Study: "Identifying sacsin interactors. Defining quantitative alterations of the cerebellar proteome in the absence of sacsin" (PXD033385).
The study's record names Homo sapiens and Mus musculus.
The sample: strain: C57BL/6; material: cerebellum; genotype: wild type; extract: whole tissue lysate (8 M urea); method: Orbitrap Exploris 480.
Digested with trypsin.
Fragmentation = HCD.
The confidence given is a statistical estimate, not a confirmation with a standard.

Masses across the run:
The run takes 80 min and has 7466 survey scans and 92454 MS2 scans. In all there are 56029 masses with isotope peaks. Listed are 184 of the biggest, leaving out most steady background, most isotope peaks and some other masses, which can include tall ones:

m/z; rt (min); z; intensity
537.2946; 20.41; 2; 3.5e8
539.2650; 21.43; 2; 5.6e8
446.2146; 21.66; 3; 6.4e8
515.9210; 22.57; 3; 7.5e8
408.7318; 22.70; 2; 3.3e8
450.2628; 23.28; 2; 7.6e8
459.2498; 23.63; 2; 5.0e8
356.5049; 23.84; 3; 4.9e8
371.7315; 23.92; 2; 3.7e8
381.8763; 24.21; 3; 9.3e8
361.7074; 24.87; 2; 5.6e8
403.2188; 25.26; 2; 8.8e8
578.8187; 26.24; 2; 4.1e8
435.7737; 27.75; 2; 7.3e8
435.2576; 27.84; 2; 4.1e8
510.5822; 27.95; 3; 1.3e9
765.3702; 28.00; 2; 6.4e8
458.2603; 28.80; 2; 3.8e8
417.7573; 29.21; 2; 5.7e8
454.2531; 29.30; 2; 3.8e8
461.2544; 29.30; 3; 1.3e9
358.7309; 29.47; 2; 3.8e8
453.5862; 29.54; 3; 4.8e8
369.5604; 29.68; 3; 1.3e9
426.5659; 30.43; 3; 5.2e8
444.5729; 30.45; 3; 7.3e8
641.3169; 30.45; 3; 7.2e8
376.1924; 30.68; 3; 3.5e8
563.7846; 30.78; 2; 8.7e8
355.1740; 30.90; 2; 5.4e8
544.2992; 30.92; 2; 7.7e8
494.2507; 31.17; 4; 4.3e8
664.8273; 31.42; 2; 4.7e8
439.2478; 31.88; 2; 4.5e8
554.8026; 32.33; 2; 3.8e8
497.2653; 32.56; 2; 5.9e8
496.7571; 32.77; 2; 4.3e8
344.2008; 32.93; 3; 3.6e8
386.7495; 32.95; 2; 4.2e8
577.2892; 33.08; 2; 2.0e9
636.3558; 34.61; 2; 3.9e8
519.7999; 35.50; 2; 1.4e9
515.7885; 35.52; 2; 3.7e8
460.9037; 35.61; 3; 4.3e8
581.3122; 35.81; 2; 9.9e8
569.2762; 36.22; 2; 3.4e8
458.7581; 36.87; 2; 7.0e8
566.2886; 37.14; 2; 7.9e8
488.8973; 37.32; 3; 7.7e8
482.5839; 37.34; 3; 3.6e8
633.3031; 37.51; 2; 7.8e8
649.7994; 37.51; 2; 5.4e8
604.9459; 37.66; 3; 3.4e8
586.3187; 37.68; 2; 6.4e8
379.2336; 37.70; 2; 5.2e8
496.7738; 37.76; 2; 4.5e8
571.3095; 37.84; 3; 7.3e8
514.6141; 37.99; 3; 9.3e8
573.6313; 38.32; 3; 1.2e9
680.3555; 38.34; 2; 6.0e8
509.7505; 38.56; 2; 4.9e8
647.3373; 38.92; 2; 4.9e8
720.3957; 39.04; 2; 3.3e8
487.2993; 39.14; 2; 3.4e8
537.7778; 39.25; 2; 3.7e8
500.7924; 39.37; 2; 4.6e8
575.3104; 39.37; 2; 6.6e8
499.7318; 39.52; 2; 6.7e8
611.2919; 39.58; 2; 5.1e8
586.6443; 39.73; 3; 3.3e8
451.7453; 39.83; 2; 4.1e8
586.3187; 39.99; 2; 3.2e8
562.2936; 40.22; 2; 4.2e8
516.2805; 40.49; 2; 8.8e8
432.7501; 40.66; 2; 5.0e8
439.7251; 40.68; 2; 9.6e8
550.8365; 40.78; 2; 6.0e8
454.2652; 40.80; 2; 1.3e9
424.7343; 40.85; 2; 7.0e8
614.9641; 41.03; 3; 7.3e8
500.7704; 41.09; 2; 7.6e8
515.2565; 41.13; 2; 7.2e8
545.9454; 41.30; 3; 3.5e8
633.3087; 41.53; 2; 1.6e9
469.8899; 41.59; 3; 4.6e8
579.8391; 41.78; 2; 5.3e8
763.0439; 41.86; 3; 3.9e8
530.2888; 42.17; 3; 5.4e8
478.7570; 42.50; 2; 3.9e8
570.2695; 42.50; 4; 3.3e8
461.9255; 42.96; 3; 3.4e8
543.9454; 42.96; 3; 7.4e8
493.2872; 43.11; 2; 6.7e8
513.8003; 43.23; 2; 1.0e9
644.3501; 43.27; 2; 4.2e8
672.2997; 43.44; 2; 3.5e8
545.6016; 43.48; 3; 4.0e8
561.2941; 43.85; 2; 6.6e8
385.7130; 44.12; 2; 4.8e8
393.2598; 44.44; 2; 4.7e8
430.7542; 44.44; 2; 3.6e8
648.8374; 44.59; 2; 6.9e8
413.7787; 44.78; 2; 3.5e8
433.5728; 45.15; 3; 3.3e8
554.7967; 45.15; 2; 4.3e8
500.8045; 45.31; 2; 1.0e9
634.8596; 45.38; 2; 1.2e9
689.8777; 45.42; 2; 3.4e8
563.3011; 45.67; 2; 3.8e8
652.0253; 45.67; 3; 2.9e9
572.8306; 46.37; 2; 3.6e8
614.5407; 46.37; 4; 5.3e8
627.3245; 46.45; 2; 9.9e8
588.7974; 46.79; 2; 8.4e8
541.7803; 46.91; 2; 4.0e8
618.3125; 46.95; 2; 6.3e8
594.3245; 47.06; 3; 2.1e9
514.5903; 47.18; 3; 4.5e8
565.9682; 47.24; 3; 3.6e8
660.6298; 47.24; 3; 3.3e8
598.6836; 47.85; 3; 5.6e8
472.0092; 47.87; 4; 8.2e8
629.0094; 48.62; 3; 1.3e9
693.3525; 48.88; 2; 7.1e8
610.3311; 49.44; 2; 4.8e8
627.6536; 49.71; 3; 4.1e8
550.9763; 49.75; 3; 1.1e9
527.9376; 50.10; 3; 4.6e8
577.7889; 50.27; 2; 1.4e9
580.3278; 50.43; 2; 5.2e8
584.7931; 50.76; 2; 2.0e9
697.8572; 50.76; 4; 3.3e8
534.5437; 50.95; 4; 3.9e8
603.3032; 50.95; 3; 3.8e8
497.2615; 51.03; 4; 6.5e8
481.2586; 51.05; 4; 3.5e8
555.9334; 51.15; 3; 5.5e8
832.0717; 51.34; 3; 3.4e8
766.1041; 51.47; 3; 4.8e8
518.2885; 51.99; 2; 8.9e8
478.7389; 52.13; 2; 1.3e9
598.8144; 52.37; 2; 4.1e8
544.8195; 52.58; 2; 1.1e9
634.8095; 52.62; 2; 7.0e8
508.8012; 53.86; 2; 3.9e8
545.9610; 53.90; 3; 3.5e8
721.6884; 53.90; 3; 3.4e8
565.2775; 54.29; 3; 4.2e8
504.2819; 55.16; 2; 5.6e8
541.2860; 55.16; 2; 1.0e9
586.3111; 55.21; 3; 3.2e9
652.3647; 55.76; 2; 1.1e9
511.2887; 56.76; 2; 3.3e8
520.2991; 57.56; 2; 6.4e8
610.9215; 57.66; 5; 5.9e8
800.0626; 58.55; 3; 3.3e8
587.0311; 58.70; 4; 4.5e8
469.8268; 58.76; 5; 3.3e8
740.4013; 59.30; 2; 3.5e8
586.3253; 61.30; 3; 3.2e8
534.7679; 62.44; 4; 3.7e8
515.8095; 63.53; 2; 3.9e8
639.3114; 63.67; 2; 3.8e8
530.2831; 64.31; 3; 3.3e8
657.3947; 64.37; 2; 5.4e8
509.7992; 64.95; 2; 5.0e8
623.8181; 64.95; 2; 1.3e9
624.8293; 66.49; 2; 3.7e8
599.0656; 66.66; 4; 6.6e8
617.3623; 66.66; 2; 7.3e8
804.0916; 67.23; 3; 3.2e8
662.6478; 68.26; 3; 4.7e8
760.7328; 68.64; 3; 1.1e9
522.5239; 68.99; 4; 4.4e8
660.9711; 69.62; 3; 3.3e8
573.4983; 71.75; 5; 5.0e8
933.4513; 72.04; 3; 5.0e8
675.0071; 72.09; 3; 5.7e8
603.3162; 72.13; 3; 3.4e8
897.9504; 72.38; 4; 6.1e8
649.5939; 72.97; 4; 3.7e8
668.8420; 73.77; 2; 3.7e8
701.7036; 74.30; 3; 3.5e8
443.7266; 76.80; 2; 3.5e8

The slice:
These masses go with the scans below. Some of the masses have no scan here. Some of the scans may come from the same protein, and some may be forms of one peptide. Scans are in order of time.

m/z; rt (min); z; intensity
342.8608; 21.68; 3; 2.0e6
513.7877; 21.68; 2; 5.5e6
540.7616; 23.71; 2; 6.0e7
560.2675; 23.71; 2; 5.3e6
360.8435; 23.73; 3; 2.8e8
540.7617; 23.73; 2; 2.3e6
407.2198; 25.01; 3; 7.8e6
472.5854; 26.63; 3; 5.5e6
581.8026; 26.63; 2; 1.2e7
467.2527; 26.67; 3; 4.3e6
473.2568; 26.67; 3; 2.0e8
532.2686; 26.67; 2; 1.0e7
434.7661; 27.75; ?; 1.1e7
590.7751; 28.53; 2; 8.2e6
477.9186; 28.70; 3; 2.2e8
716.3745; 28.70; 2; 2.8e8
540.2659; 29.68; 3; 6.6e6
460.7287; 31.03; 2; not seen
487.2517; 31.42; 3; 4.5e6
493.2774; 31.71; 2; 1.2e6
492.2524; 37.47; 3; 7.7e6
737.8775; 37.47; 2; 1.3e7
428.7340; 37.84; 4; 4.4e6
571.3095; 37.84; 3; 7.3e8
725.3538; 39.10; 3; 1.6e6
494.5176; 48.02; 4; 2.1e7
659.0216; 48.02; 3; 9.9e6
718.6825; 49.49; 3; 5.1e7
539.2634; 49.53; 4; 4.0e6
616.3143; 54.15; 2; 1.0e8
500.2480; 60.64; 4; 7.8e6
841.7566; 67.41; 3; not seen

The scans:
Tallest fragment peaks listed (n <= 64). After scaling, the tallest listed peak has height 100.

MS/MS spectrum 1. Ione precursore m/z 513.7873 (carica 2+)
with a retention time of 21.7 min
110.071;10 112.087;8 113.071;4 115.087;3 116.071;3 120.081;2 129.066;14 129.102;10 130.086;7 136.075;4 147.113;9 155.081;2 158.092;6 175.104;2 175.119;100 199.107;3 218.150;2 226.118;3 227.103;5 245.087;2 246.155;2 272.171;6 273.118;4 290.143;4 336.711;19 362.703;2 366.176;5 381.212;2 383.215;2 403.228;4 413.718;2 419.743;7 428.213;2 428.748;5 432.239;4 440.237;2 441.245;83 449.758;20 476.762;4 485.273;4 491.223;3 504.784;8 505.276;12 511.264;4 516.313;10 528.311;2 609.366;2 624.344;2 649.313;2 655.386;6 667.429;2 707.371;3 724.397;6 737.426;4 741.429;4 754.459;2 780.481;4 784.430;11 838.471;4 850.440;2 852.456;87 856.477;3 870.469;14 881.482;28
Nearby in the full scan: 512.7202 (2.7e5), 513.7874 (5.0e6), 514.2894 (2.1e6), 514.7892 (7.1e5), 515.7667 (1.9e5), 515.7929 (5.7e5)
Explained peaks:
m/z 175.12: y1 +R
m/z 290.14: y2 +D
m/z 403.23: y3 +L
m/z 516.31: y4 +I
m/z 336.71: y5²⁺ +R
m/z 449.76: y7²⁺ +PE
m/z 485.27: y8²⁺ +A
m/z 129.07: b2 +GA
m/z 226.12: b3 +P
m/z 511.26: b5 +ER
m/z 624.34: b6 +I
m/z 737.43: b7 +L
m/z 852.46: b8 +D
m/z 158.09: y1-NH3
m/z 273.12: y2-NH3
m/z 655.39: y5-NH3
m/z 784.43: y6-NH3
m/z 881.48: y7-NH3
m/z 441.25: y7-NH3²⁺
m/z 476.76: y8-NH3²⁺
m/z 504.78: parent-H2O²⁺
m/z 505.28: parent-NH3²⁺
m/z 199.11: int(PE-CO)
m/z 227.10: int(PE)
m/z 609.37: int(PERIL)
m/z 724.40: int(PERILD)
m/z 112.09: Imm-R-NH3
Rank 1: GAPERILDR
Match confidence: confident
From: Sodium/potassium-transporting ATPase subunit alpha-3 (Atp1a3, Q6PIC6) (or a close relative)

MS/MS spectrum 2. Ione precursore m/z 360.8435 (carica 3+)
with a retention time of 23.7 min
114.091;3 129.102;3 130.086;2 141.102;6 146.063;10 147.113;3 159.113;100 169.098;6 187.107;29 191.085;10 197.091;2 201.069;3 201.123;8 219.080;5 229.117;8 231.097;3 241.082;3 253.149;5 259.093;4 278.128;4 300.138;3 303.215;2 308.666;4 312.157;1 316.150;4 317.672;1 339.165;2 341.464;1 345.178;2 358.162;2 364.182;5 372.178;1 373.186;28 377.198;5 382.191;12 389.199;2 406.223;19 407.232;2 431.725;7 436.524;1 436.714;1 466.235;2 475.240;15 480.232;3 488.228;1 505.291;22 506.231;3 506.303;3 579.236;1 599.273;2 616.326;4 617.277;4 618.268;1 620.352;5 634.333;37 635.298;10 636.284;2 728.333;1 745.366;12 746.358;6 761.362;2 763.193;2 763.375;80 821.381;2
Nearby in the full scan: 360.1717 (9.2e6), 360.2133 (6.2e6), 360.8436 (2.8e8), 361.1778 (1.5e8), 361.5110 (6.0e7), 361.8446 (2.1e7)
Explained peaks:
m/z 147.11: y1 +K
m/z 303.22: y2 +R
m/z 406.22: y3 +C
m/z 505.29: y4 +V
m/z 253.15: y4²⁺
m/z 634.33: y5 +E
m/z 317.67: y5²⁺
m/z 763.38: y6 +E
m/z 382.19: y6²⁺
m/z 431.73: y7²⁺ +V
m/z 475.24: y8²⁺ +S
m/z 219.08: b2 +MS
m/z 129.10: y1-H2O
m/z 130.09: y1-NH3
m/z 389.20: y3-NH3
m/z 616.33: y5-H2O
m/z 308.67: y5-H2O²⁺
m/z 745.37: y6-H2O
m/z 373.19: y6-H2O²⁺
m/z 466.24: y8-H2O²⁺
m/z 201.07: b2-H2O
m/z 300.14: b3-H2O
m/z 191.09: a2
m/z 159.11: int(SV-CO)
m/z 169.10: int(SV-H2O)
m/z 187.11: int(SV)
m/z 201.12: int(VE-CO)
m/z 229.12: int(VE)
m/z 231.10: int(EE-CO)
m/z 241.08: int(EE-H2O)
m/z 259.09: int(EE)
m/z 316.15: int(SVE)
m/z 358.16: int(VEE)
m/z 488.23: int(EVCR)
Rank 1: MSVEEVCRK
Match confidence: confident
From: Sodium/potassium-transporting ATPase subunit alpha-3 (Atp1a3, Q6PIC6)

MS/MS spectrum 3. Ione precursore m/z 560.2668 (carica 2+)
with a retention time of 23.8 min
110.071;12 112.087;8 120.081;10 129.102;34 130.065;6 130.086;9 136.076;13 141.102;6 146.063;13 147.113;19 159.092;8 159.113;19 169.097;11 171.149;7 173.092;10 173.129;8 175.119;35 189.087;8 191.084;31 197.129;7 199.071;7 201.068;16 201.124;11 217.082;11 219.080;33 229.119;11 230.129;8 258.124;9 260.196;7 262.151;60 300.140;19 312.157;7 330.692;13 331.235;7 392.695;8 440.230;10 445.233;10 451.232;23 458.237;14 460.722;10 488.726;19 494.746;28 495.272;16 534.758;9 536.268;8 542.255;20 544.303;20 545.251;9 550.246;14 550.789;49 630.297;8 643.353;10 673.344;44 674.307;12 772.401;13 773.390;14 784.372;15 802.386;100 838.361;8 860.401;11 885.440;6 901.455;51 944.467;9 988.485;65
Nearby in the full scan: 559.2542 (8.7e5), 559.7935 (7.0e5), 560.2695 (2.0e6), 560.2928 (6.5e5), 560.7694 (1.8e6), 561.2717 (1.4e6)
Explained peaks: no ion series assigned
Rank 1: no confident match

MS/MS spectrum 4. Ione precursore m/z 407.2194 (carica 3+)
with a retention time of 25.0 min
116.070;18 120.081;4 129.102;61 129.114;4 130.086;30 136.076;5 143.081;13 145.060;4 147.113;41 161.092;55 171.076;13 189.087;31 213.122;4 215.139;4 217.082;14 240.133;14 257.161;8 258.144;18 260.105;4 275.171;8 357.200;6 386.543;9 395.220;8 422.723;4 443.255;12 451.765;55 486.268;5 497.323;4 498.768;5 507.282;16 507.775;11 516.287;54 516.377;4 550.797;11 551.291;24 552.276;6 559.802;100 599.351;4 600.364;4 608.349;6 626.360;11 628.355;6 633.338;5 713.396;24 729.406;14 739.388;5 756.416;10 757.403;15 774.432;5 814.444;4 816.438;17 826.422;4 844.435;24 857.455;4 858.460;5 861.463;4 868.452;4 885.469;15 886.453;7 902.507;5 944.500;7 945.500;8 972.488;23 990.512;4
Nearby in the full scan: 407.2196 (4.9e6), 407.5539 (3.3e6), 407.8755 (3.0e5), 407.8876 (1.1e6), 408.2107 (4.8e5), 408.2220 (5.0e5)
Explained peaks:
m/z 147.11: y1 +K
m/z 275.17: y2 +Q
m/z 633.34: y5 +LNM
m/z 395.22: y6²⁺ +R
m/z 451.77: y7²⁺ +L
m/z 516.29: y8²⁺ +E
m/z 559.80: y9²⁺ +S
m/z 189.09: b2 +TS
m/z 814.44: b7
m/z 129.10: y1-H2O
m/z 130.09: y1-NH3
m/z 257.16: y2-H2O
m/z 258.14: y2-NH3
m/z 443.26: y7-NH3²⁺
m/z 507.28: y8-H2O²⁺
m/z 507.78: y8-NH3²⁺
m/z 550.80: y9-H2O²⁺
m/z 551.29: y9-NH3²⁺
m/z 171.08: b2-H2O
m/z 161.09: a2
m/z 217.08: int(SE)
m/z 260.11: int(MQ)
m/z 486.27: int(SELR)
m/z 129.11: Imm-R
Rank 1: TSELRLNMQK
Match confidence: confident
From: Succinate dehydrogenase [ubiquinone] flavoprotein subunit, mitochondrial (Sdha, Q8K2B3)

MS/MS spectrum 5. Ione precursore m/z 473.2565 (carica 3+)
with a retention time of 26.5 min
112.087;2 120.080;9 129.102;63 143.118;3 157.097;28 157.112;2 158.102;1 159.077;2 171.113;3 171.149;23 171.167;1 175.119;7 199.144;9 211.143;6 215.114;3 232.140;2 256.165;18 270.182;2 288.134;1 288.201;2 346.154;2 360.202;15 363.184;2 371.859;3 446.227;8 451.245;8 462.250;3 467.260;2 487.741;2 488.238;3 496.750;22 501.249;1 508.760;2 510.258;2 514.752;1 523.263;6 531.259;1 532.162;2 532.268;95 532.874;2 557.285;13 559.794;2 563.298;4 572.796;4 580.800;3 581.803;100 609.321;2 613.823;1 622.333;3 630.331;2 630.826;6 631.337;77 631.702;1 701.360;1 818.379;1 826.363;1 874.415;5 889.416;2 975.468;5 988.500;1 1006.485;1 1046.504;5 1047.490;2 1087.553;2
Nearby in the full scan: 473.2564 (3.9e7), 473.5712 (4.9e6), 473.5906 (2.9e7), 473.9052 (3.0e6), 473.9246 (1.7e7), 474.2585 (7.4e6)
Explained peaks:
m/z 175.12: y1 +R
m/z 232.14: y2 +G
m/z 363.18: y3 +M
m/z 462.25: y4 +V
m/z 563.30: y5 +T
m/z 360.20: y6²⁺ +R
m/z 446.23: y8²⁺ +GD
m/z 496.75: y9²⁺ +T
m/z 532.27: y10²⁺ +A
m/z 581.80: y11²⁺ +V
m/z 631.34: y12²⁺ +V
m/z 157.10: b2 +GV
m/z 256.17: b3 +V
m/z 215.11: y2-NH3
m/z 346.15: y3-NH3
m/z 874.42: y8-NH3
m/z 975.47: y9-NH3
m/z 487.74: y9-H2O²⁺
m/z 488.24: y9-NH3²⁺
m/z 1046.50: y10-NH3
m/z 523.26: y10-H2O²⁺
m/z 572.80: y11-H2O²⁺
m/z 129.10: a2
m/z 143.12: int(VA-CO)
m/z 159.08: int(TG)
m/z 171.11: int(VA)
m/z 171.15: int(VV-CO)
m/z 199.14: int(VV)
m/z 270.18: int(VVA)
m/z 112.09: Imm-R-NH3
m/z 158.10: b2 isotope
Rank 1: GVVVATGDRTVMGR
Match confidence: confident
From: Sodium/potassium-transporting ATPase subunit alpha-3 (Atp1a3, Q6PIC6)

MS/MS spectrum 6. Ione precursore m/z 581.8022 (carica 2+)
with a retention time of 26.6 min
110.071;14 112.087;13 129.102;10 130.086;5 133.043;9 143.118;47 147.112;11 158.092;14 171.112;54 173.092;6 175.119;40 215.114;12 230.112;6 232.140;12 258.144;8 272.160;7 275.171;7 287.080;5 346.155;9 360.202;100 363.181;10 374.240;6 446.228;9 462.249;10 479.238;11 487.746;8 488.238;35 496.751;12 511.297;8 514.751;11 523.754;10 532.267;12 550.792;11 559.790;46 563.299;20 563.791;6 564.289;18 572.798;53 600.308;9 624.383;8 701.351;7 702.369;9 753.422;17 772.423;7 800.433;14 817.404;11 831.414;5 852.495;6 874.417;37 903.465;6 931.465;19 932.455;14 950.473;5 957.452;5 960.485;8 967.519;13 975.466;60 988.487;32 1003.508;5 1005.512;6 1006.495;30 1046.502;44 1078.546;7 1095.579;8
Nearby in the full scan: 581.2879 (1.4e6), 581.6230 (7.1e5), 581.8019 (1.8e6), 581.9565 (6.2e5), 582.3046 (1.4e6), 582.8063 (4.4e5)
Compared with scan 5, the neutral mass is about 255.16 Da lighter. Recurring here: that scan's y2, y3, y4, y5, y6²⁺, y8²⁺, y9²⁺ and y10²⁺.
Explained peaks:
m/z 175.12: y1 +R
m/z 232.14: y2 +G
m/z 363.18: y3 +M
m/z 462.25: y4 +V
m/z 563.30: y5 +T
m/z 360.20: y6²⁺ +R
m/z 446.23: y8²⁺ +GD
m/z 496.75: y9²⁺ +T
m/z 532.27: y10²⁺ +A
m/z 171.11: b2 +VA
m/z 272.16: b3 +T
m/z 600.31: b6 +GDR
m/z 701.35: b7 +T
m/z 800.43: b8 +V
m/z 931.47: b9 +M
m/z 988.49: b10 +G
m/z 158.09: y1-NH3
m/z 215.11: y2-NH3
m/z 346.16: y3-NH3
m/z 702.37: y6-NH3
m/z 817.40: y7-NH3
m/z 874.42: y8-NH3
m/z 975.47: y9-NH3
m/z 487.75: y9-H2O²⁺
m/z 488.24: y9-NH3²⁺
m/z 1046.50: y10-NH3
m/z 523.75: y10-NH3²⁺
m/z 143.12: a2
m/z 903.47: a9
m/z 960.49: a10
m/z 572.80: parent-H2O²⁺
m/z 173.09: int(AT)
m/z 230.11: int(ATG)
m/z 112.09: Imm-R-NH3
Rank 1: VATGDRTVMGR
Match confidence: confident
From: Sodium/potassium-transporting ATPase subunit alpha-3 (Atp1a3, Q6PIC6)

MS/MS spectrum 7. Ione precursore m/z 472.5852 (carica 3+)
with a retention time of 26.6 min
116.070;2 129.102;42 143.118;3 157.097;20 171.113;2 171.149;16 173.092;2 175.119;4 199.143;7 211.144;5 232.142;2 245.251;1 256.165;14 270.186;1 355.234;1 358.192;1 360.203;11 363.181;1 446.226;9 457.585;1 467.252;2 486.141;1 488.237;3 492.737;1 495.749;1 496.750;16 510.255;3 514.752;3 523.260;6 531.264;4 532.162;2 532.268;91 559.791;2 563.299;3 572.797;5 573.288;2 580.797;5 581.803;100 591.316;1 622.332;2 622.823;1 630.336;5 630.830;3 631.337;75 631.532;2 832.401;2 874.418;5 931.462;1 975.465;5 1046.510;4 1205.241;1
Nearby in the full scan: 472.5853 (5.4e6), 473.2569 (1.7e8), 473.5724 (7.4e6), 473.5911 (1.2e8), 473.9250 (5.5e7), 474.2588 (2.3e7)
Explained peaks:
m/z 175.12: y1 +R
m/z 232.14: y2 +G
m/z 832.40: y7
m/z 495.75: y9²⁺ +TG
m/z 531.26: y10²⁺ +A
m/z 580.80: y11²⁺ +V
m/z 630.34: y12²⁺ +V
m/z 157.10: b2 +GV
m/z 256.17: b3 +V
m/z 355.23: b4 +V
m/z 129.10: a2
Rank 1: GVVVATGDRT(-h2o)VM(ox)GR
Match confidence: tentative
Could also be: GVVVAT(-h2o)GDRTVM(ox)GR, doubtful; GVVVATGD(-h2o)RTVM(ox)GR, doubtful
These differ only in where the modification sits.
From: Sodium/potassium-transporting ATPase subunit alpha-3 (Atp1a3, Q6PIC6), if the peptide is right

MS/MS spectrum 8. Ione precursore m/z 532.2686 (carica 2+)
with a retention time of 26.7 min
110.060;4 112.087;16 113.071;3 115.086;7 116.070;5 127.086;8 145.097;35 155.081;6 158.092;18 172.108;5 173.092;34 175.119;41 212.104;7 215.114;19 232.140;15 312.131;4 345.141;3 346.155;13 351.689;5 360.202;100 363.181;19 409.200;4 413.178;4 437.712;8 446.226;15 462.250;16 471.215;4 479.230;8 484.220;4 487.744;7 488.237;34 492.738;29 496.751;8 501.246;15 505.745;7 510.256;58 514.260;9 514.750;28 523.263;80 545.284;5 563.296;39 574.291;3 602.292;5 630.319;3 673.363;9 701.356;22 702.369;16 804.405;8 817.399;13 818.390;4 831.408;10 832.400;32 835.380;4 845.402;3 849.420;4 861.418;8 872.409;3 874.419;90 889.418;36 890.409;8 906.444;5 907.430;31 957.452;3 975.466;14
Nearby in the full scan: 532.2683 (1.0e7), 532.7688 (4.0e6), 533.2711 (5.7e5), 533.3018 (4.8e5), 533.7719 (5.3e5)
Compared with scan 6, this peptide measures about 99.07 Da lighter. Shared peaks include that scan's y1, y2, y3, y4, y5, y6²⁺, y8²⁺ and y9²⁺. Shifted by that mass: scan 6's b3 to 173.09 (b2 here), b6 to 501.25 (b5 here), b7 to 602.29 (b6 here), b8 to 701.36 (b7 here), b9 to 832.40 (b8 here).
Explained peaks:
m/z 175.12: y1 +R
m/z 232.14: y2 +G
m/z 363.18: y3 +M
m/z 462.25: y4 +V
m/z 563.30: y5 +T
m/z 360.20: y6²⁺ +R
m/z 446.23: y8²⁺ +GD
m/z 496.75: y9²⁺ +T
m/z 173.09: b2 +AT
m/z 345.14: b4 +GD
m/z 501.25: b5 +R
m/z 602.29: b6 +T
m/z 701.36: b7 +V
m/z 832.40: b8 +M
m/z 889.42: b9 +G
m/z 158.09: y1-NH3
m/z 215.11: y2-NH3
m/z 346.16: y3-NH3
m/z 545.28: y5-H2O
m/z 702.37: y6-NH3
m/z 351.69: y6-NH3²⁺
m/z 817.40: y7-NH3
m/z 409.20: y7-NH3²⁺
m/z 874.42: y8-NH3
m/z 437.71: y8-NH3²⁺
m/z 975.47: y9-NH3
m/z 487.74: y9-H2O²⁺
m/z 488.24: y9-NH3²⁺
m/z 155.08: b2-H2O
m/z 212.10: b3-H2O
m/z 484.22: b5-NH3
m/z 145.10: a2
m/z 574.29: a6
m/z 673.36: a7
m/z 804.41: a8
m/z 523.26: parent-H2O²⁺
m/z 112.09: Imm-R-NH3
Rank 1: ATGDRTVMGR
Match confidence: confident
From: Sodium/potassium-transporting ATPase subunit alpha-3 (Atp1a3, Q6PIC6) (or a close relative)

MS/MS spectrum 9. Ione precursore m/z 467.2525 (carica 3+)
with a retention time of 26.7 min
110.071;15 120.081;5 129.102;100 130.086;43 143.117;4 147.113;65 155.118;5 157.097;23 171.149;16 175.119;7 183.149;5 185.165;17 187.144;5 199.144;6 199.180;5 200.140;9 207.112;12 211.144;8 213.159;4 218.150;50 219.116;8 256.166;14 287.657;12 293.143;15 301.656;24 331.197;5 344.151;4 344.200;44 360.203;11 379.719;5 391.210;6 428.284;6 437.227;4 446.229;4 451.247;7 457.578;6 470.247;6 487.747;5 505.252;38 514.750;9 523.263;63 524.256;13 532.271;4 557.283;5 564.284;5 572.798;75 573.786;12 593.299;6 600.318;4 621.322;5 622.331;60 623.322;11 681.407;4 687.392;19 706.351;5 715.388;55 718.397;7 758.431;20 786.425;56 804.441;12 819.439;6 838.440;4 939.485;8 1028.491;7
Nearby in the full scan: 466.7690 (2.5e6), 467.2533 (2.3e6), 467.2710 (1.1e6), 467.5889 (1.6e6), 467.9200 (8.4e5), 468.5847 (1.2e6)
Explained peaks: no ion series assigned
Rank 1: not identified

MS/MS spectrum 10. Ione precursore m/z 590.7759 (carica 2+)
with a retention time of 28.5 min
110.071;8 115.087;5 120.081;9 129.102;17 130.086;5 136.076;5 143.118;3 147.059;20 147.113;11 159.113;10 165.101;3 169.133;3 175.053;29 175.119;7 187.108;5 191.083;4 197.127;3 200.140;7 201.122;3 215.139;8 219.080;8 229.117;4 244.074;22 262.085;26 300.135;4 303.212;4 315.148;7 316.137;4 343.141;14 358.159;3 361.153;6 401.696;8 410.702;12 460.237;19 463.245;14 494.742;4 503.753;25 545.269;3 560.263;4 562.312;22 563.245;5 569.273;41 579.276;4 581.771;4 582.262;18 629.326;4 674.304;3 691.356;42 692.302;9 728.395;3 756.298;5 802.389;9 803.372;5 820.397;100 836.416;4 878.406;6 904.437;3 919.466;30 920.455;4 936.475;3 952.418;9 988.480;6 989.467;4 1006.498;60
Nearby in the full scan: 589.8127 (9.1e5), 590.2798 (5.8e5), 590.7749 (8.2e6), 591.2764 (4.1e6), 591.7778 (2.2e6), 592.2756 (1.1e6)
Explained peaks:
m/z 147.11: y1 +K
m/z 303.21: y2 +R
m/z 463.25: y3 +C(cam)
m/z 562.31: y4 +V
m/z 691.36: y5 +E
m/z 820.40: y6 +E
m/z 410.70: y6²⁺
m/z 919.47: y7 +V
m/z 460.24: y7²⁺
m/z 1006.50: y8 +S
m/z 503.75: y8²⁺
m/z 175.05: b1 +(carb)-M
m/z 262.09: b2 +S
m/z 361.15: b3 +V
m/z 129.10: y1-H2O
m/z 130.09: y1-NH3
m/z 802.39: y6-H2O
m/z 803.37: y6-NH3
m/z 401.70: y6-H2O²⁺
m/z 988.48: y8-H2O
m/z 989.47: y8-NH3
m/z 244.07: b2-H2O
m/z 343.14: b3-H2O
m/z 147.06: a1
m/z 581.77: parent-H2O²⁺
m/z 582.26: parent-NH3²⁺
m/z 159.11: int(SV-CO)
m/z 187.11: int(SV)
m/z 201.12: int(VE-CO)
m/z 229.12: int(VE)
m/z 358.16: int(VEE)
Rank 1: (carb)-MSVEEVC(cam)RK
Match confidence: fairly confident
From: Sodium/potassium-transporting ATPase subunit alpha-3 (Atp1a3, Q6PIC6)

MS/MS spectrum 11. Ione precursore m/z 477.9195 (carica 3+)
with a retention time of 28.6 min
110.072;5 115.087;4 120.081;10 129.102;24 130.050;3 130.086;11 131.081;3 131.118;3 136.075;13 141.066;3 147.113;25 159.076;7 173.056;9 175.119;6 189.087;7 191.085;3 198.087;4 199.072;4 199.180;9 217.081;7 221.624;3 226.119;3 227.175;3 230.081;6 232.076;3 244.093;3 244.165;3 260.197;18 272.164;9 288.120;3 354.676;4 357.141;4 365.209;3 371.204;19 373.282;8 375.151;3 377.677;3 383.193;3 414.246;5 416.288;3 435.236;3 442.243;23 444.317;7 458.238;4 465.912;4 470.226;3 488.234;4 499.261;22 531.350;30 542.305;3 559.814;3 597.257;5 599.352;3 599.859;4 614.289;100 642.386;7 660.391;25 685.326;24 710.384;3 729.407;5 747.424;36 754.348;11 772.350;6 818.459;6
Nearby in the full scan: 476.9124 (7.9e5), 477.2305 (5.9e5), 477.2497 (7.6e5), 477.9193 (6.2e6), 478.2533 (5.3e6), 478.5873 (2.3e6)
Explained peaks:
m/z 147.11: y1 +K
m/z 260.20: y2 +L
m/z 373.28: y3 +L
m/z 444.32: y4 +A
m/z 531.35: y5 +S
m/z 660.39: y6 +E
m/z 747.42: y7 +S
m/z 818.46: y8 +A
m/z 371.20: b3 +RDV
m/z 442.24: b4 +A
m/z 221.62: b4²⁺
m/z 499.26: b5 +G
m/z 614.29: b6 +D
m/z 685.33: b7 +A
m/z 772.35: b8 +S
m/z 129.10: y1-H2O
m/z 130.09: y1-NH3
m/z 642.39: y6-H2O
m/z 729.41: y7-H2O
m/z 365.21: y7-H2O²⁺
m/z 458.24: y9-H2O²⁺
m/z 597.26: b6-NH3
m/z 754.35: b8-H2O
m/z 377.68: b8-H2O²⁺
m/z 414.25: a4
m/z 131.08: int(AS-CO)
m/z 141.07: int(AS-H2O)
m/z 159.08: int(AS)
m/z 173.06: int(GD)
m/z 189.09: int(SE-CO)
m/z 199.07: int(SE-H2O)
m/z 199.18: int(LL-CO)
m/z 217.08: int(SE)
m/z 227.18: int(LL)
m/z 244.09: int(AGD)
m/z 288.12: int(ASE)
m/z 375.15: int(ASES)
Rank 1: RDVAGDASESALLK
Match confidence: confident
From: Sodium/potassium-transporting ATPase subunit alpha-3 (Atp1a3, Q6PIC6)

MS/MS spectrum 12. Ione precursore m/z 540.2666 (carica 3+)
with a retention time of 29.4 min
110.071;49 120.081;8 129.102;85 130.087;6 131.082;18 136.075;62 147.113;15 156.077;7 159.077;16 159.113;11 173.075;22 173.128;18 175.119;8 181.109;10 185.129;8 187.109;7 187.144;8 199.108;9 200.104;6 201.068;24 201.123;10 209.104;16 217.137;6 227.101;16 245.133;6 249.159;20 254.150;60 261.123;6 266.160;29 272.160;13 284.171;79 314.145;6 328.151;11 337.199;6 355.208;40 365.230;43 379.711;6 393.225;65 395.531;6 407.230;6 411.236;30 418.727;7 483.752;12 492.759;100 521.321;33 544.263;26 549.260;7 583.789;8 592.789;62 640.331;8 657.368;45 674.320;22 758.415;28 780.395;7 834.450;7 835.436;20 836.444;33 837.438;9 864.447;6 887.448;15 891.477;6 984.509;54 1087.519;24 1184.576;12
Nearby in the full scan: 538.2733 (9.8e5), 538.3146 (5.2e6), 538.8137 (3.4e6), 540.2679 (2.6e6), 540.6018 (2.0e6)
Explained peaks:
m/z 147.11: y1 +K
m/z 657.37: y5
m/z 758.42: y6 +T
m/z 379.71: y6²⁺
m/z 984.51: y8 +PE
m/z 492.76: y8²⁺
m/z 1087.52: y9 +C
m/z 544.26: y9²⁺
m/z 1184.58: y10 +P
m/z 592.79: y10²⁺
m/z 674.32: y11²⁺ +Y
m/z 159.08: b2 +AS
m/z 272.16: b3 +L
m/z 129.10: y1-H2O
m/z 130.09: y1-NH3
m/z 483.75: y8-H2O²⁺
m/z 583.79: y10-H2O²⁺
m/z 254.15: b3-H2O
m/z 131.08: a2
m/z 173.08: int(PC-CO)
m/z 173.13: int(SL-CO)
m/z 199.11: int(TP)
m/z 201.07: int(PC)
m/z 201.12: int(SL)
m/z 227.10: int(PE)
m/z 261.12: int(YP)
m/z 328.15: int(PET)
m/z 136.08: Imm-Y
Rank 1: ASLYPCPETPQERK
Match confidence: confident
From: V-type proton ATPase 116 kDa subunit a 1 (Atp6v0a1, Q9Z1G4)

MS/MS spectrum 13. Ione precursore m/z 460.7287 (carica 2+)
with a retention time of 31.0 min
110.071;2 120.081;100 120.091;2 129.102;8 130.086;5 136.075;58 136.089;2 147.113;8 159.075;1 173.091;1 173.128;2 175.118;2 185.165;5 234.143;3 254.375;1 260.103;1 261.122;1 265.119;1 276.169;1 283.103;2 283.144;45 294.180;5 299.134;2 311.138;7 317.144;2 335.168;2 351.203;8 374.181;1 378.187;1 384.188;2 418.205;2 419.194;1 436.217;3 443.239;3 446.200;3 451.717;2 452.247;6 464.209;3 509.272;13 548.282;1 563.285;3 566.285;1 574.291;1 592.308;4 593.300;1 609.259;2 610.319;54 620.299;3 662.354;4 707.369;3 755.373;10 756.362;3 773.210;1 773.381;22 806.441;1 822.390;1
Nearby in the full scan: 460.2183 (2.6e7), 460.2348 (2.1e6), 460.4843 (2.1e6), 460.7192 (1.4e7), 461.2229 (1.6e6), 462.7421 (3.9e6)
Explained peaks:
m/z 147.11: y1 +K
m/z 294.18: y2 +F
m/z 351.20: y3 +G
m/z 452.25: y4 +T
m/z 509.27: y5 +G
m/z 610.32: y6 +T
m/z 773.38: y7 +Y
m/z 311.14: b2 +FY
m/z 129.10: y1-H2O
m/z 130.09: y1-NH3
m/z 276.17: y2-H2O
m/z 592.31: y6-H2O
m/z 755.37: y7-H2O
m/z 756.36: y7-NH3
m/z 378.19: y7-H2O²⁺
m/z 283.14: a2
m/z 384.19: a3
m/z 159.08: int(TG)
m/z 265.12: int(YT)
m/z 317.14: int(TGTG)
m/z 120.08: Imm-F
m/z 136.08: Imm-Y
Rank 1: FYTGTGFK
Match confidence: confident
From: V-type proton ATPase 116 kDa subunit a 1 (Atp6v0a1, Q9Z1G4)

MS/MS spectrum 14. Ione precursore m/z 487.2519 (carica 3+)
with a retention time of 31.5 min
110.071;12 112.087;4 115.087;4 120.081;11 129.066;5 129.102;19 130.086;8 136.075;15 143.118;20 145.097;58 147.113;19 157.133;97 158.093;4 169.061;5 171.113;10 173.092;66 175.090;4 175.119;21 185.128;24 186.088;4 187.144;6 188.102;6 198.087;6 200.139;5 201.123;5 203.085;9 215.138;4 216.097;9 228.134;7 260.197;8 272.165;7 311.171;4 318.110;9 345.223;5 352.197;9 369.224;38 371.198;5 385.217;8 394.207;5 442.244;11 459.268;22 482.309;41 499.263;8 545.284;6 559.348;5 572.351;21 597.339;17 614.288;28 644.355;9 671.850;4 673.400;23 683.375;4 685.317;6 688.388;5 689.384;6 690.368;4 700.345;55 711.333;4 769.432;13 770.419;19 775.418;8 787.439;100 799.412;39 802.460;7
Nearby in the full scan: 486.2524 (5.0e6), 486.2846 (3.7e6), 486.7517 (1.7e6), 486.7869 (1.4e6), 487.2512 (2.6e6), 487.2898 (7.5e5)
Explained peaks:
m/z 147.11: y1 +K
m/z 260.20: y2 +L
m/z 187.14: y3²⁺ +L
m/z 559.35: y5 +S(fo)A
m/z 688.39: y6 +E
m/z 775.42: y7 +S
m/z 371.20: b3 +RDV
m/z 442.24: b4 +A
m/z 499.26: b5 +G
m/z 614.29: b6 +D
m/z 685.32: b7 +A
m/z 129.10: y1-H2O
m/z 130.09: y1-NH3
m/z 112.09: Imm-R-NH3
Rank 1: RDVAGDASES(fo)ALLK
Match confidence: tentative
From: Sodium/potassium-transporting ATPase subunit alpha-3 (Atp1a3, Q6PIC6), if the peptide is right

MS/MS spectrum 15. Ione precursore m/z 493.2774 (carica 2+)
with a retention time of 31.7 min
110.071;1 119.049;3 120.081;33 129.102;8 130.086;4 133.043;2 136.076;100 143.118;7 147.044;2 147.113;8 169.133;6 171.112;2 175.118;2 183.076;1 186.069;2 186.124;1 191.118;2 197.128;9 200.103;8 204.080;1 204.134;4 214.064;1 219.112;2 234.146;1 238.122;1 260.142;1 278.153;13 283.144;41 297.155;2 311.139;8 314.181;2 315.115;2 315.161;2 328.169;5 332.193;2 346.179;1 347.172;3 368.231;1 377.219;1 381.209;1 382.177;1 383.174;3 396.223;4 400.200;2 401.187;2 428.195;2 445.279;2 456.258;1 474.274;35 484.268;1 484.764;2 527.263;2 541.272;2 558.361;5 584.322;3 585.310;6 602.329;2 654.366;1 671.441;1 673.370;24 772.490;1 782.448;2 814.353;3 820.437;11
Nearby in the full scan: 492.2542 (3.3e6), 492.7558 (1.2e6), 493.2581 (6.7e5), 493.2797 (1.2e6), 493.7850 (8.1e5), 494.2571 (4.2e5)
Explained peaks: no ion series assigned
Rank 1: no confident match

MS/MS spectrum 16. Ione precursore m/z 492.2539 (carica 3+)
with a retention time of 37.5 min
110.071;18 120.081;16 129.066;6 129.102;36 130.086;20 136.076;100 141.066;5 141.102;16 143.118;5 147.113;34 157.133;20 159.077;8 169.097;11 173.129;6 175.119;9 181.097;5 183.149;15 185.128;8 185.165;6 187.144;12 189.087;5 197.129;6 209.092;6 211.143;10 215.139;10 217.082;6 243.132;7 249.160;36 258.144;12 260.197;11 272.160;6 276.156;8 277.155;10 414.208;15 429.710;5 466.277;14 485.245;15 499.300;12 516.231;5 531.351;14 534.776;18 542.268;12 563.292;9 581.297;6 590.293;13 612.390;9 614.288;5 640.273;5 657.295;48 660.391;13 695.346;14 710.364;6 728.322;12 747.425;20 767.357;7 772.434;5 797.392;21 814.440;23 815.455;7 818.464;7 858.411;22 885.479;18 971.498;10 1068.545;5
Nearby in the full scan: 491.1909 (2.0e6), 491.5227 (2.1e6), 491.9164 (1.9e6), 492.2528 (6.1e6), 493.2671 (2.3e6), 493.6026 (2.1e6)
Relative to scan 11, this peptide measures about 43.00 Da heavier. Recurring here: that scan's y1, y2, y5, y6, y7 and y8. Shifted by that mass: that scan's b3 to 414.21, b4 to 485.25, b5 to 542.27, b6 to 657.30, b7 to 728.32.
Explained peaks:
m/z 147.11: y1 +K
m/z 260.20: y2 +L
m/z 187.14: y3²⁺ +L
m/z 531.35: y5 +SA
m/z 660.39: y6 +E
m/z 747.43: y7 +S
m/z 818.46: y8 +A
m/z 414.21: b3 +(carb)-RDV
m/z 485.25: b4 +A
m/z 542.27: b5 +G
m/z 657.30: b6 +D
m/z 728.32: b7 +A
m/z 516.23: b10²⁺ +SES
m/z 129.10: y1-H2O
m/z 130.09: y1-NH3
m/z 640.27: b6-NH3
m/z 272.16: int(SAL)
Rank 1: (carb)-RDVAGDASESALLK
Match confidence: fairly confident
From: Sodium/potassium-transporting ATPase subunit alpha-3 (Atp1a3, Q6PIC6)

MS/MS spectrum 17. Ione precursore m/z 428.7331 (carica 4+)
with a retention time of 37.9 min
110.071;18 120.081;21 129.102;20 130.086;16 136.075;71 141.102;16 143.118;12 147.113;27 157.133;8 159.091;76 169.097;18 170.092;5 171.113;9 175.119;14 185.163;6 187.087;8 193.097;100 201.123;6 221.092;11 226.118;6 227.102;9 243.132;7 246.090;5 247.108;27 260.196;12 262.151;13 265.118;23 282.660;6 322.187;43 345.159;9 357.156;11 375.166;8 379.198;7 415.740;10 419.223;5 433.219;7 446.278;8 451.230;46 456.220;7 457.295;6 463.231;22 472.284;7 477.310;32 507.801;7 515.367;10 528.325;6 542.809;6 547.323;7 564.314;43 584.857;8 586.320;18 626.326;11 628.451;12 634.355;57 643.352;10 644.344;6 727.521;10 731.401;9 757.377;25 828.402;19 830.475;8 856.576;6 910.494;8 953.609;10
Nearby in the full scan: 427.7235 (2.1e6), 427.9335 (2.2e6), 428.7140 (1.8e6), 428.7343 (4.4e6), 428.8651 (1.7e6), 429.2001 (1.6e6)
Explained peaks:
m/z 147.11: y1 +K
m/z 731.40: y6
m/z 830.48: y7 +V
m/z 415.74: y7²⁺
m/z 472.28: y8²⁺ +L
m/z 507.80: y9²⁺ +A
m/z 246.09: b2 +NM
m/z 345.16: b3 +V
m/z 129.10: y1-H2O
m/z 130.09: y1-NH3
Rank 1: NMVPQQALVIREGEK
Match confidence: fairly confident
From: Sodium/potassium-transporting ATPase subunit alpha-3 (Atp1a3, Q6PIC6) (or a close relative)
Probable co-eluting peptide: LGSAPEVLLVRK/3 at m/z 427.93, with b2 171.11, y4 515.37, y5 628.45, y6 727.52, y8 953.61

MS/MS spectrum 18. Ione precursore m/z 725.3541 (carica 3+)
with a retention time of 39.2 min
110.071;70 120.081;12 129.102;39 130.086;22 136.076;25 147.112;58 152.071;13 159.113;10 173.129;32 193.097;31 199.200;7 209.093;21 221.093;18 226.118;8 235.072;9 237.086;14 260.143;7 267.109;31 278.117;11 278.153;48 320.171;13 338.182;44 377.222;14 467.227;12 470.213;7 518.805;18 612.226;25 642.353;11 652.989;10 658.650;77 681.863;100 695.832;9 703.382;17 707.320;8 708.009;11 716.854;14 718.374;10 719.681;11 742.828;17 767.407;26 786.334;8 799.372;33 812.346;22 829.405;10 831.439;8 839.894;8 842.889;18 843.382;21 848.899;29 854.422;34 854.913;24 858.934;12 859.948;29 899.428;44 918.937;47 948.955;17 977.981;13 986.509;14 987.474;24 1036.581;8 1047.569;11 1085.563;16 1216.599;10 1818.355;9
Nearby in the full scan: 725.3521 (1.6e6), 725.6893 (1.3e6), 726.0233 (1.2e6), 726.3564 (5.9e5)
Explained peaks:
m/z 147.11: y1 +K
m/z 278.15: y2 +M
m/z 377.22: y3 +V
m/z 1036.58: y8
m/z 518.81: y8²⁺
m/z 681.86: y11²⁺ +PND
m/z 854.42: y14²⁺ +TED
m/z 918.94: y15²⁺ +E
m/z 987.47: y16²⁺ +H
m/z 658.65: y16³⁺
m/z 338.18: b3 +SIH
m/z 467.23: b4 +E
m/z 812.35: b7 +TED
m/z 786.33: b13²⁺
m/z 842.89: b14²⁺ +L
m/z 899.43: b15²⁺ +L
m/z 948.96: b16²⁺ +V
m/z 129.10: y1-H2O
m/z 130.09: y1-NH3
m/z 260.14: y2-H2O
m/z 320.17: b3-H2O
m/z 173.13: a2
m/z 719.68: parent-NH3³⁺
m/z 267.11: int(HE)
m/z 110.07: Imm-H
m/z 136.08: Imm-Y
Rank 1: SIHETEDPNDNRYLLVMK
Match confidence: confident
From: Sodium/potassium-transporting ATPase subunit alpha-3 (Atp1a3, Q6PIC6)

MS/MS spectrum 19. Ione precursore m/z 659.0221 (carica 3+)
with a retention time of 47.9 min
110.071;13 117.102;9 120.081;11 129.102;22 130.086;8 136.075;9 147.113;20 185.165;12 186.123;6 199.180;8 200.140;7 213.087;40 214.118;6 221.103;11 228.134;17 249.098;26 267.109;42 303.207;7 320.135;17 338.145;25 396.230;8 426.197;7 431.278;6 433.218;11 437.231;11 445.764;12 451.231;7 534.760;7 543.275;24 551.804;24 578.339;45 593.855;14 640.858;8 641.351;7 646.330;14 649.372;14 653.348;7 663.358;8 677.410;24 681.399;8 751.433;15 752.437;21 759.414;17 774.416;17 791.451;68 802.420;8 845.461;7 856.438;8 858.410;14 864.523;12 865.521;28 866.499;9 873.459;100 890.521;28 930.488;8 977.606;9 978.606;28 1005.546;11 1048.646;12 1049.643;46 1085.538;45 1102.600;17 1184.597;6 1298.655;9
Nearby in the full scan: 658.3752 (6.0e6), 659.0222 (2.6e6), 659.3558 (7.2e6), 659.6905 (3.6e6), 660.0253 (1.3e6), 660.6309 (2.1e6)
Explained peaks:
m/z 147.11: y1 +K
m/z 578.34: y4 +FQR
m/z 677.41: y5 +V
m/z 791.45: y6 +N
m/z 396.23: y6²⁺
m/z 890.52: y7 +V
m/z 445.76: y7²⁺
m/z 1005.55: y8 +D
m/z 1102.60: y9 +P
m/z 551.80: y9²⁺
m/z 228.13: b2 +VQ
m/z 646.33: b5 +FRD
m/z 759.41: b6 +L
m/z 873.46: b7 +N
m/z 437.23: b7²⁺
m/z 1085.54: b9 +PD
m/z 543.28: b9²⁺
m/z 1184.60: b10 +V
m/z 1298.66: b11 +N
m/z 129.10: y1-H2O
m/z 130.09: y1-NH3
m/z 856.44: b7-NH3
m/z 534.76: b9-NH3²⁺
m/z 200.14: a2
m/z 845.46: a7
m/z 653.35: parent-NH3³⁺
m/z 186.12: int(VN-CO)
m/z 213.09: int(PD)
m/z 214.12: int(VN)
m/z 426.20: int(NPDV)
m/z 120.08: Imm-F
Rank 1: VQFRDLNPDVNVFQRK
Match confidence: confident
From: V-type proton ATPase 116 kDa subunit a 1 (Atp6v0a1, Q9Z1G4)
Probable co-eluting peptide: EHALLAYTLGVK/2 at m/z 657.87, with b2 267.11, b3 338.15, b4 451.23, y7 751.43, y8 864.52, y9 977.61, y10 1048.65

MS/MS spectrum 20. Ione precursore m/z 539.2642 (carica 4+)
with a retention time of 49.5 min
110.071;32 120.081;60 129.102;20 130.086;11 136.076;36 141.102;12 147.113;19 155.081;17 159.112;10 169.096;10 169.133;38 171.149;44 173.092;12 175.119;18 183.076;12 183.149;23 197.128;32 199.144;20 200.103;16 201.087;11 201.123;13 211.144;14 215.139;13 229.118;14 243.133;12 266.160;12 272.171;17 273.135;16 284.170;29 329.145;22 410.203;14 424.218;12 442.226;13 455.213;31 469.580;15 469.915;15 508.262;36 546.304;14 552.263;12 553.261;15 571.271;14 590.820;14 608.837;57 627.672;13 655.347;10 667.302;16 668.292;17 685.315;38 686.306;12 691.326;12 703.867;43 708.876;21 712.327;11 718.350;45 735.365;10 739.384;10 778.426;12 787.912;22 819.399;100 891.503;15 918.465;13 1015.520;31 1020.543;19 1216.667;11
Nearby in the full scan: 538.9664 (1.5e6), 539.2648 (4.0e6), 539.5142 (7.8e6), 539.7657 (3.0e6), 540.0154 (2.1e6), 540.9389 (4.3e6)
Explained peaks:
m/z 147.11: y1 +K
m/z 284.17: y2 +H
m/z 546.30: y4 +YV
m/z 718.35: y6 +GD
m/z 819.40: y7 +T
m/z 410.20: y7²⁺
m/z 918.47: y8 +V
m/z 1015.52: y9 +P
m/z 508.26: y9²⁺
m/z 735.37: y13²⁺
m/z 200.10: b2 +QA
m/z 329.15: b3 +E
m/z 442.23: b4 +I
m/z 571.27: b5 +E
m/z 685.32: b6 +N
m/z 129.10: y1-H2O
m/z 130.09: y1-NH3
m/z 266.16: y2-H2O
m/z 183.08: b2-NH3
m/z 424.22: b4-H2O
m/z 553.26: b5-H2O
m/z 667.30: b6-H2O
m/z 668.29: b6-NH3
m/z 169.13: int(PV-CO)
m/z 173.09: int(AE-CO)
m/z 183.15: int(PL-CO)
m/z 197.13: int(PV)
m/z 201.09: int(AE)
m/z 201.12: int(VT)
m/z 211.14: int(PL)
m/z 215.14: int(EI-CO)
m/z 243.13: int(EI)
m/z 455.21: int(PLED)
m/z 552.26: int(PLEDP)
m/z 110.07: Imm-H
m/z 136.08: Imm-Y
Rank 1: QAEIENPLEDPVTGDYVHK
Match confidence: confident
From: V-type proton ATPase 116 kDa subunit a 1 (Atp6v0a1, Q9Z1G4)

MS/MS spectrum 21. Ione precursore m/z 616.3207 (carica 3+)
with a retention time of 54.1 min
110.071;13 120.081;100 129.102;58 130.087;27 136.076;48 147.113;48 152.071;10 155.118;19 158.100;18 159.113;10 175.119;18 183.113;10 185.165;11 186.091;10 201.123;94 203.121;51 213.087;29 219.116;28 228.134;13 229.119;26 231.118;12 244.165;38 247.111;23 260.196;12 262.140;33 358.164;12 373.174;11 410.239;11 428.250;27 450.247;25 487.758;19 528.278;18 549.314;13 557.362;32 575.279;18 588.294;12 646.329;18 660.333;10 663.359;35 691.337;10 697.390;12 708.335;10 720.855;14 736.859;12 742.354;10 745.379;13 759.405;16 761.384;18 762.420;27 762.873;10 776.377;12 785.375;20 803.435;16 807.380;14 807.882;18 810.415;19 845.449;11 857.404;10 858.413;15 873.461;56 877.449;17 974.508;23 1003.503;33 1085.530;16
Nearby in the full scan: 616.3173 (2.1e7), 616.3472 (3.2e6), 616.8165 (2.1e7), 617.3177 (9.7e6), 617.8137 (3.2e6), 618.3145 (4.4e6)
Compared with scan 19, the neutral mass is about 128.10 Da lighter. Shared peaks include that scan's b2, b5, b6, b7 and b9. Shifted by that mass: scan 19's y4 to 450.25 (y3 here), y5 to 549.31 (y4 here), y6 to 663.36 (y5 here), y7 to 762.42 (y6 here), y8 to 877.45 (y7 here).
Explained peaks:
m/z 175.12: y1 +R
m/z 450.25: y3 +FQ
m/z 549.31: y4 +V
m/z 663.36: y5 +N
m/z 762.42: y6 +V
m/z 877.45: y7 +D
m/z 974.51: y8 +P
m/z 487.76: y8²⁺
m/z 810.42: y13²⁺
m/z 228.13: b2 +VQ
m/z 646.33: b5 +FRD
m/z 759.41: b6 +L
m/z 873.46: b7 +N
m/z 1085.53: b9 +PD
m/z 120.08: Imm-F
Rank 1: VQFRDLNPDVNVFQR
Match confidence: confident
From: V-type proton ATPase 116 kDa subunit a 1 (Atp6v0a1, Q9Z1G4)

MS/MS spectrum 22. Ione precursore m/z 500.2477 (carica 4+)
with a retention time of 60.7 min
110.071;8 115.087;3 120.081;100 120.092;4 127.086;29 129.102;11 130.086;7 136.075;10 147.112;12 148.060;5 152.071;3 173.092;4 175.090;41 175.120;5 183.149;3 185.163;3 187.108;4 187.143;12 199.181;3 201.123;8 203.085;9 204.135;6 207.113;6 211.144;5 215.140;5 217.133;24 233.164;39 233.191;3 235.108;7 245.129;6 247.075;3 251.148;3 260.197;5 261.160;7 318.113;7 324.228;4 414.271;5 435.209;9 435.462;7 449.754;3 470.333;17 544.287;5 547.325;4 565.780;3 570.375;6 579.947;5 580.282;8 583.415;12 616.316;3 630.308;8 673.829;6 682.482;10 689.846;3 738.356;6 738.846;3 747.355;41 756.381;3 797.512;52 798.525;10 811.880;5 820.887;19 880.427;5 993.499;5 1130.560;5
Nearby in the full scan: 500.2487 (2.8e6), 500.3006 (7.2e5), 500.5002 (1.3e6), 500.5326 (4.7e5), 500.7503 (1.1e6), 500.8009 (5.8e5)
Explained peaks:
m/z 148.06: y1 +E
m/z 880.43: y7
m/z 993.50: y8 +I
m/z 1130.56: y9 +H
m/z 565.78: y9²⁺
m/z 630.31: y10²⁺ +E
m/z 747.36: y12²⁺ +SF
m/z 820.89: y13²⁺ +F
m/z 579.95: y14³⁺ +P
m/z 435.21: y14⁴⁺
m/z 261.16: b2 +FL
m/z 738.36: y12-H2O²⁺
m/z 738.85: y12-NH3²⁺
m/z 811.88: y13-H2O²⁺
m/z 233.16: a2
m/z 110.07: Imm-H
m/z 120.08: Imm-F
m/z 435.46: y14⁴⁺ isotope
m/z 580.28: y14³⁺ isotope
Rank 1: FLPFSFEHIREGKFDE
Match confidence: confident
From: V-type proton ATPase 116 kDa subunit a 1 (Atp6v0a1, Q9Z1G4)

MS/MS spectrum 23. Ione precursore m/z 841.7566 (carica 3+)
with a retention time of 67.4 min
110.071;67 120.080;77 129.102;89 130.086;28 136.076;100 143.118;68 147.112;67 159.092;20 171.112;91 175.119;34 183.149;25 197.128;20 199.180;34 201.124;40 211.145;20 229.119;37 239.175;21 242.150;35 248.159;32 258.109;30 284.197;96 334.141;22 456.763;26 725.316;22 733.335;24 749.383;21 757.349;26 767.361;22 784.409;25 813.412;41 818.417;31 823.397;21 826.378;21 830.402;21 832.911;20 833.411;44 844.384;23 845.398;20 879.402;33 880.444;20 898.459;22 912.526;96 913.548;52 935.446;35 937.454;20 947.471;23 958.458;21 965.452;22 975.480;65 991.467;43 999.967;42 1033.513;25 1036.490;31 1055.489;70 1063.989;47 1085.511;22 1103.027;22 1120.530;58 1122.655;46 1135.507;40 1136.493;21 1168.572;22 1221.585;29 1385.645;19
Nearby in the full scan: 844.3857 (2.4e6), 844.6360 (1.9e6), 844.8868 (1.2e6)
Explained peaks:
m/z 147.11: y1 +K
m/z 248.16: y2 +T
m/z 749.38: y6
m/z 975.48: y8 +PE
m/z 1135.51: y9 +C(cam)
m/z 1385.65: y11 +HL
m/z 757.35: y12²⁺ +Q
m/z 935.45: y15²⁺ +LEN
m/z 999.97: y16²⁺ +E
m/z 1063.99: y17²⁺ +Q
m/z 1120.53: y18²⁺ +I
m/z 171.11: b2 +AV
m/z 284.20: b3 +I
m/z 129.10: y1-H2O
m/z 130.09: y1-NH3
m/z 958.46: y8-NH3
m/z 1055.49: y17-NH3²⁺
m/z 1168.57: y19-NH3²⁺
m/z 143.12: a2
m/z 110.07: Imm-H
Rank 1: AVIIQELENQHLC(cam)PEQMLETK
Match confidence: confident
From: Thrombospondin type-1 domain-containing protein 7A (Thsd7a, Q69ZU6)

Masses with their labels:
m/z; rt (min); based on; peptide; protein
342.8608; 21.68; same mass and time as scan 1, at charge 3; GAPERILDR; Atp1a3 (or a close relative)
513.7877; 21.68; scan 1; GAPERILDR; Atp1a3 (or a close relative)
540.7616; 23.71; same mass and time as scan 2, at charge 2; MSVEEVCRK; Atp1a3
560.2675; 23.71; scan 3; unassigned; -
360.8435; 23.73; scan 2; MSVEEVCRK; Atp1a3
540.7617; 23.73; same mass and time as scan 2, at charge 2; MSVEEVCRK; Atp1a3
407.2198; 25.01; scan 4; TSELRLNMQK; Sdha
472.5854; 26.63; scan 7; GVVVATGDRT(-h2o)VM(ox)GR (only a guess); Atp1a3, if the peptide is right
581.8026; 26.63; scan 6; VATGDRTVMGR; Atp1a3
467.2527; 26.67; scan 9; unassigned; -
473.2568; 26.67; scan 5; GVVVATGDRTVMGR; Atp1a3
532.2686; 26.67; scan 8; ATGDRTVMGR; Atp1a3 (or a close relative)
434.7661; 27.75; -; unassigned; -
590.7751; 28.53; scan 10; (carb)-MSVEEVC(cam)RK; Atp1a3
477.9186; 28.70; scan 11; RDVAGDASESALLK; Atp1a3
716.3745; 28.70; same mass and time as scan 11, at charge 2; RDVAGDASESALLK; Atp1a3
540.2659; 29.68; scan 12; ASLYPCPETPQERK; Atp6v0a1
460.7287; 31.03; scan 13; FYTGTGFK; Atp6v0a1
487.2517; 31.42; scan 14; RDVAGDASES(fo)ALLK (only a guess); Atp1a3, if the peptide is right
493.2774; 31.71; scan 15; unassigned; -
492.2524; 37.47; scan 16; (carb)-RDVAGDASESALLK; Atp1a3
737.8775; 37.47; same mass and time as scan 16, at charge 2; (carb)-RDVAGDASESALLK; Atp1a3
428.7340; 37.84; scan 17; NMVPQQALVIREGEK; Atp1a3 (or a close relative)
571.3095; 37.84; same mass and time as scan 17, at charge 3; NMVPQQALVIREGEK; Atp1a3 (or a close relative)
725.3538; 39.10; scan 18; SIHETEDPNDNRYLLVMK; Atp1a3
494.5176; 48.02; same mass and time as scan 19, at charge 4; VQFRDLNPDVNVFQRK; Atp6v0a1
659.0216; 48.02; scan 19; VQFRDLNPDVNVFQRK; Atp6v0a1
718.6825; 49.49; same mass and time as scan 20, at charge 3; QAEIENPLEDPVTGDYVHK; Atp6v0a1
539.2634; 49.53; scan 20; QAEIENPLEDPVTGDYVHK; Atp6v0a1
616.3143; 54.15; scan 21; VQFRDLNPDVNVFQR; Atp6v0a1
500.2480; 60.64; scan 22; FLPFSFEHIREGKFDE; Atp6v0a1
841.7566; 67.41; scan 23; AVIIQELENQHLC(cam)PEQMLETK; Thsd7a

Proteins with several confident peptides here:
- Scans 1, 2, 5, 6, 8, 10, 11, 16, 17 and 18: 8 peptides of Sodium/potassium-transporting ATPase subunit alpha-3 (Atp1a3, Q6PIC6). These scans cover residues 36-44, 153-167, 246-259, 435-448 and 481-507 of its 1013 residues. 3 of the peptides could also come from a close relative. Scans 7 and 14 may belong here too.
- Scans 12, 13, 19, 20, 21 and 22: 6 peptides of V-type proton ATPase 116 kDa subunit a 1 (Atp6v0a1, Q9Z1G4). These scans cover residues 35-50, 206-224, 249-262 and 816-839 of its 839 residues.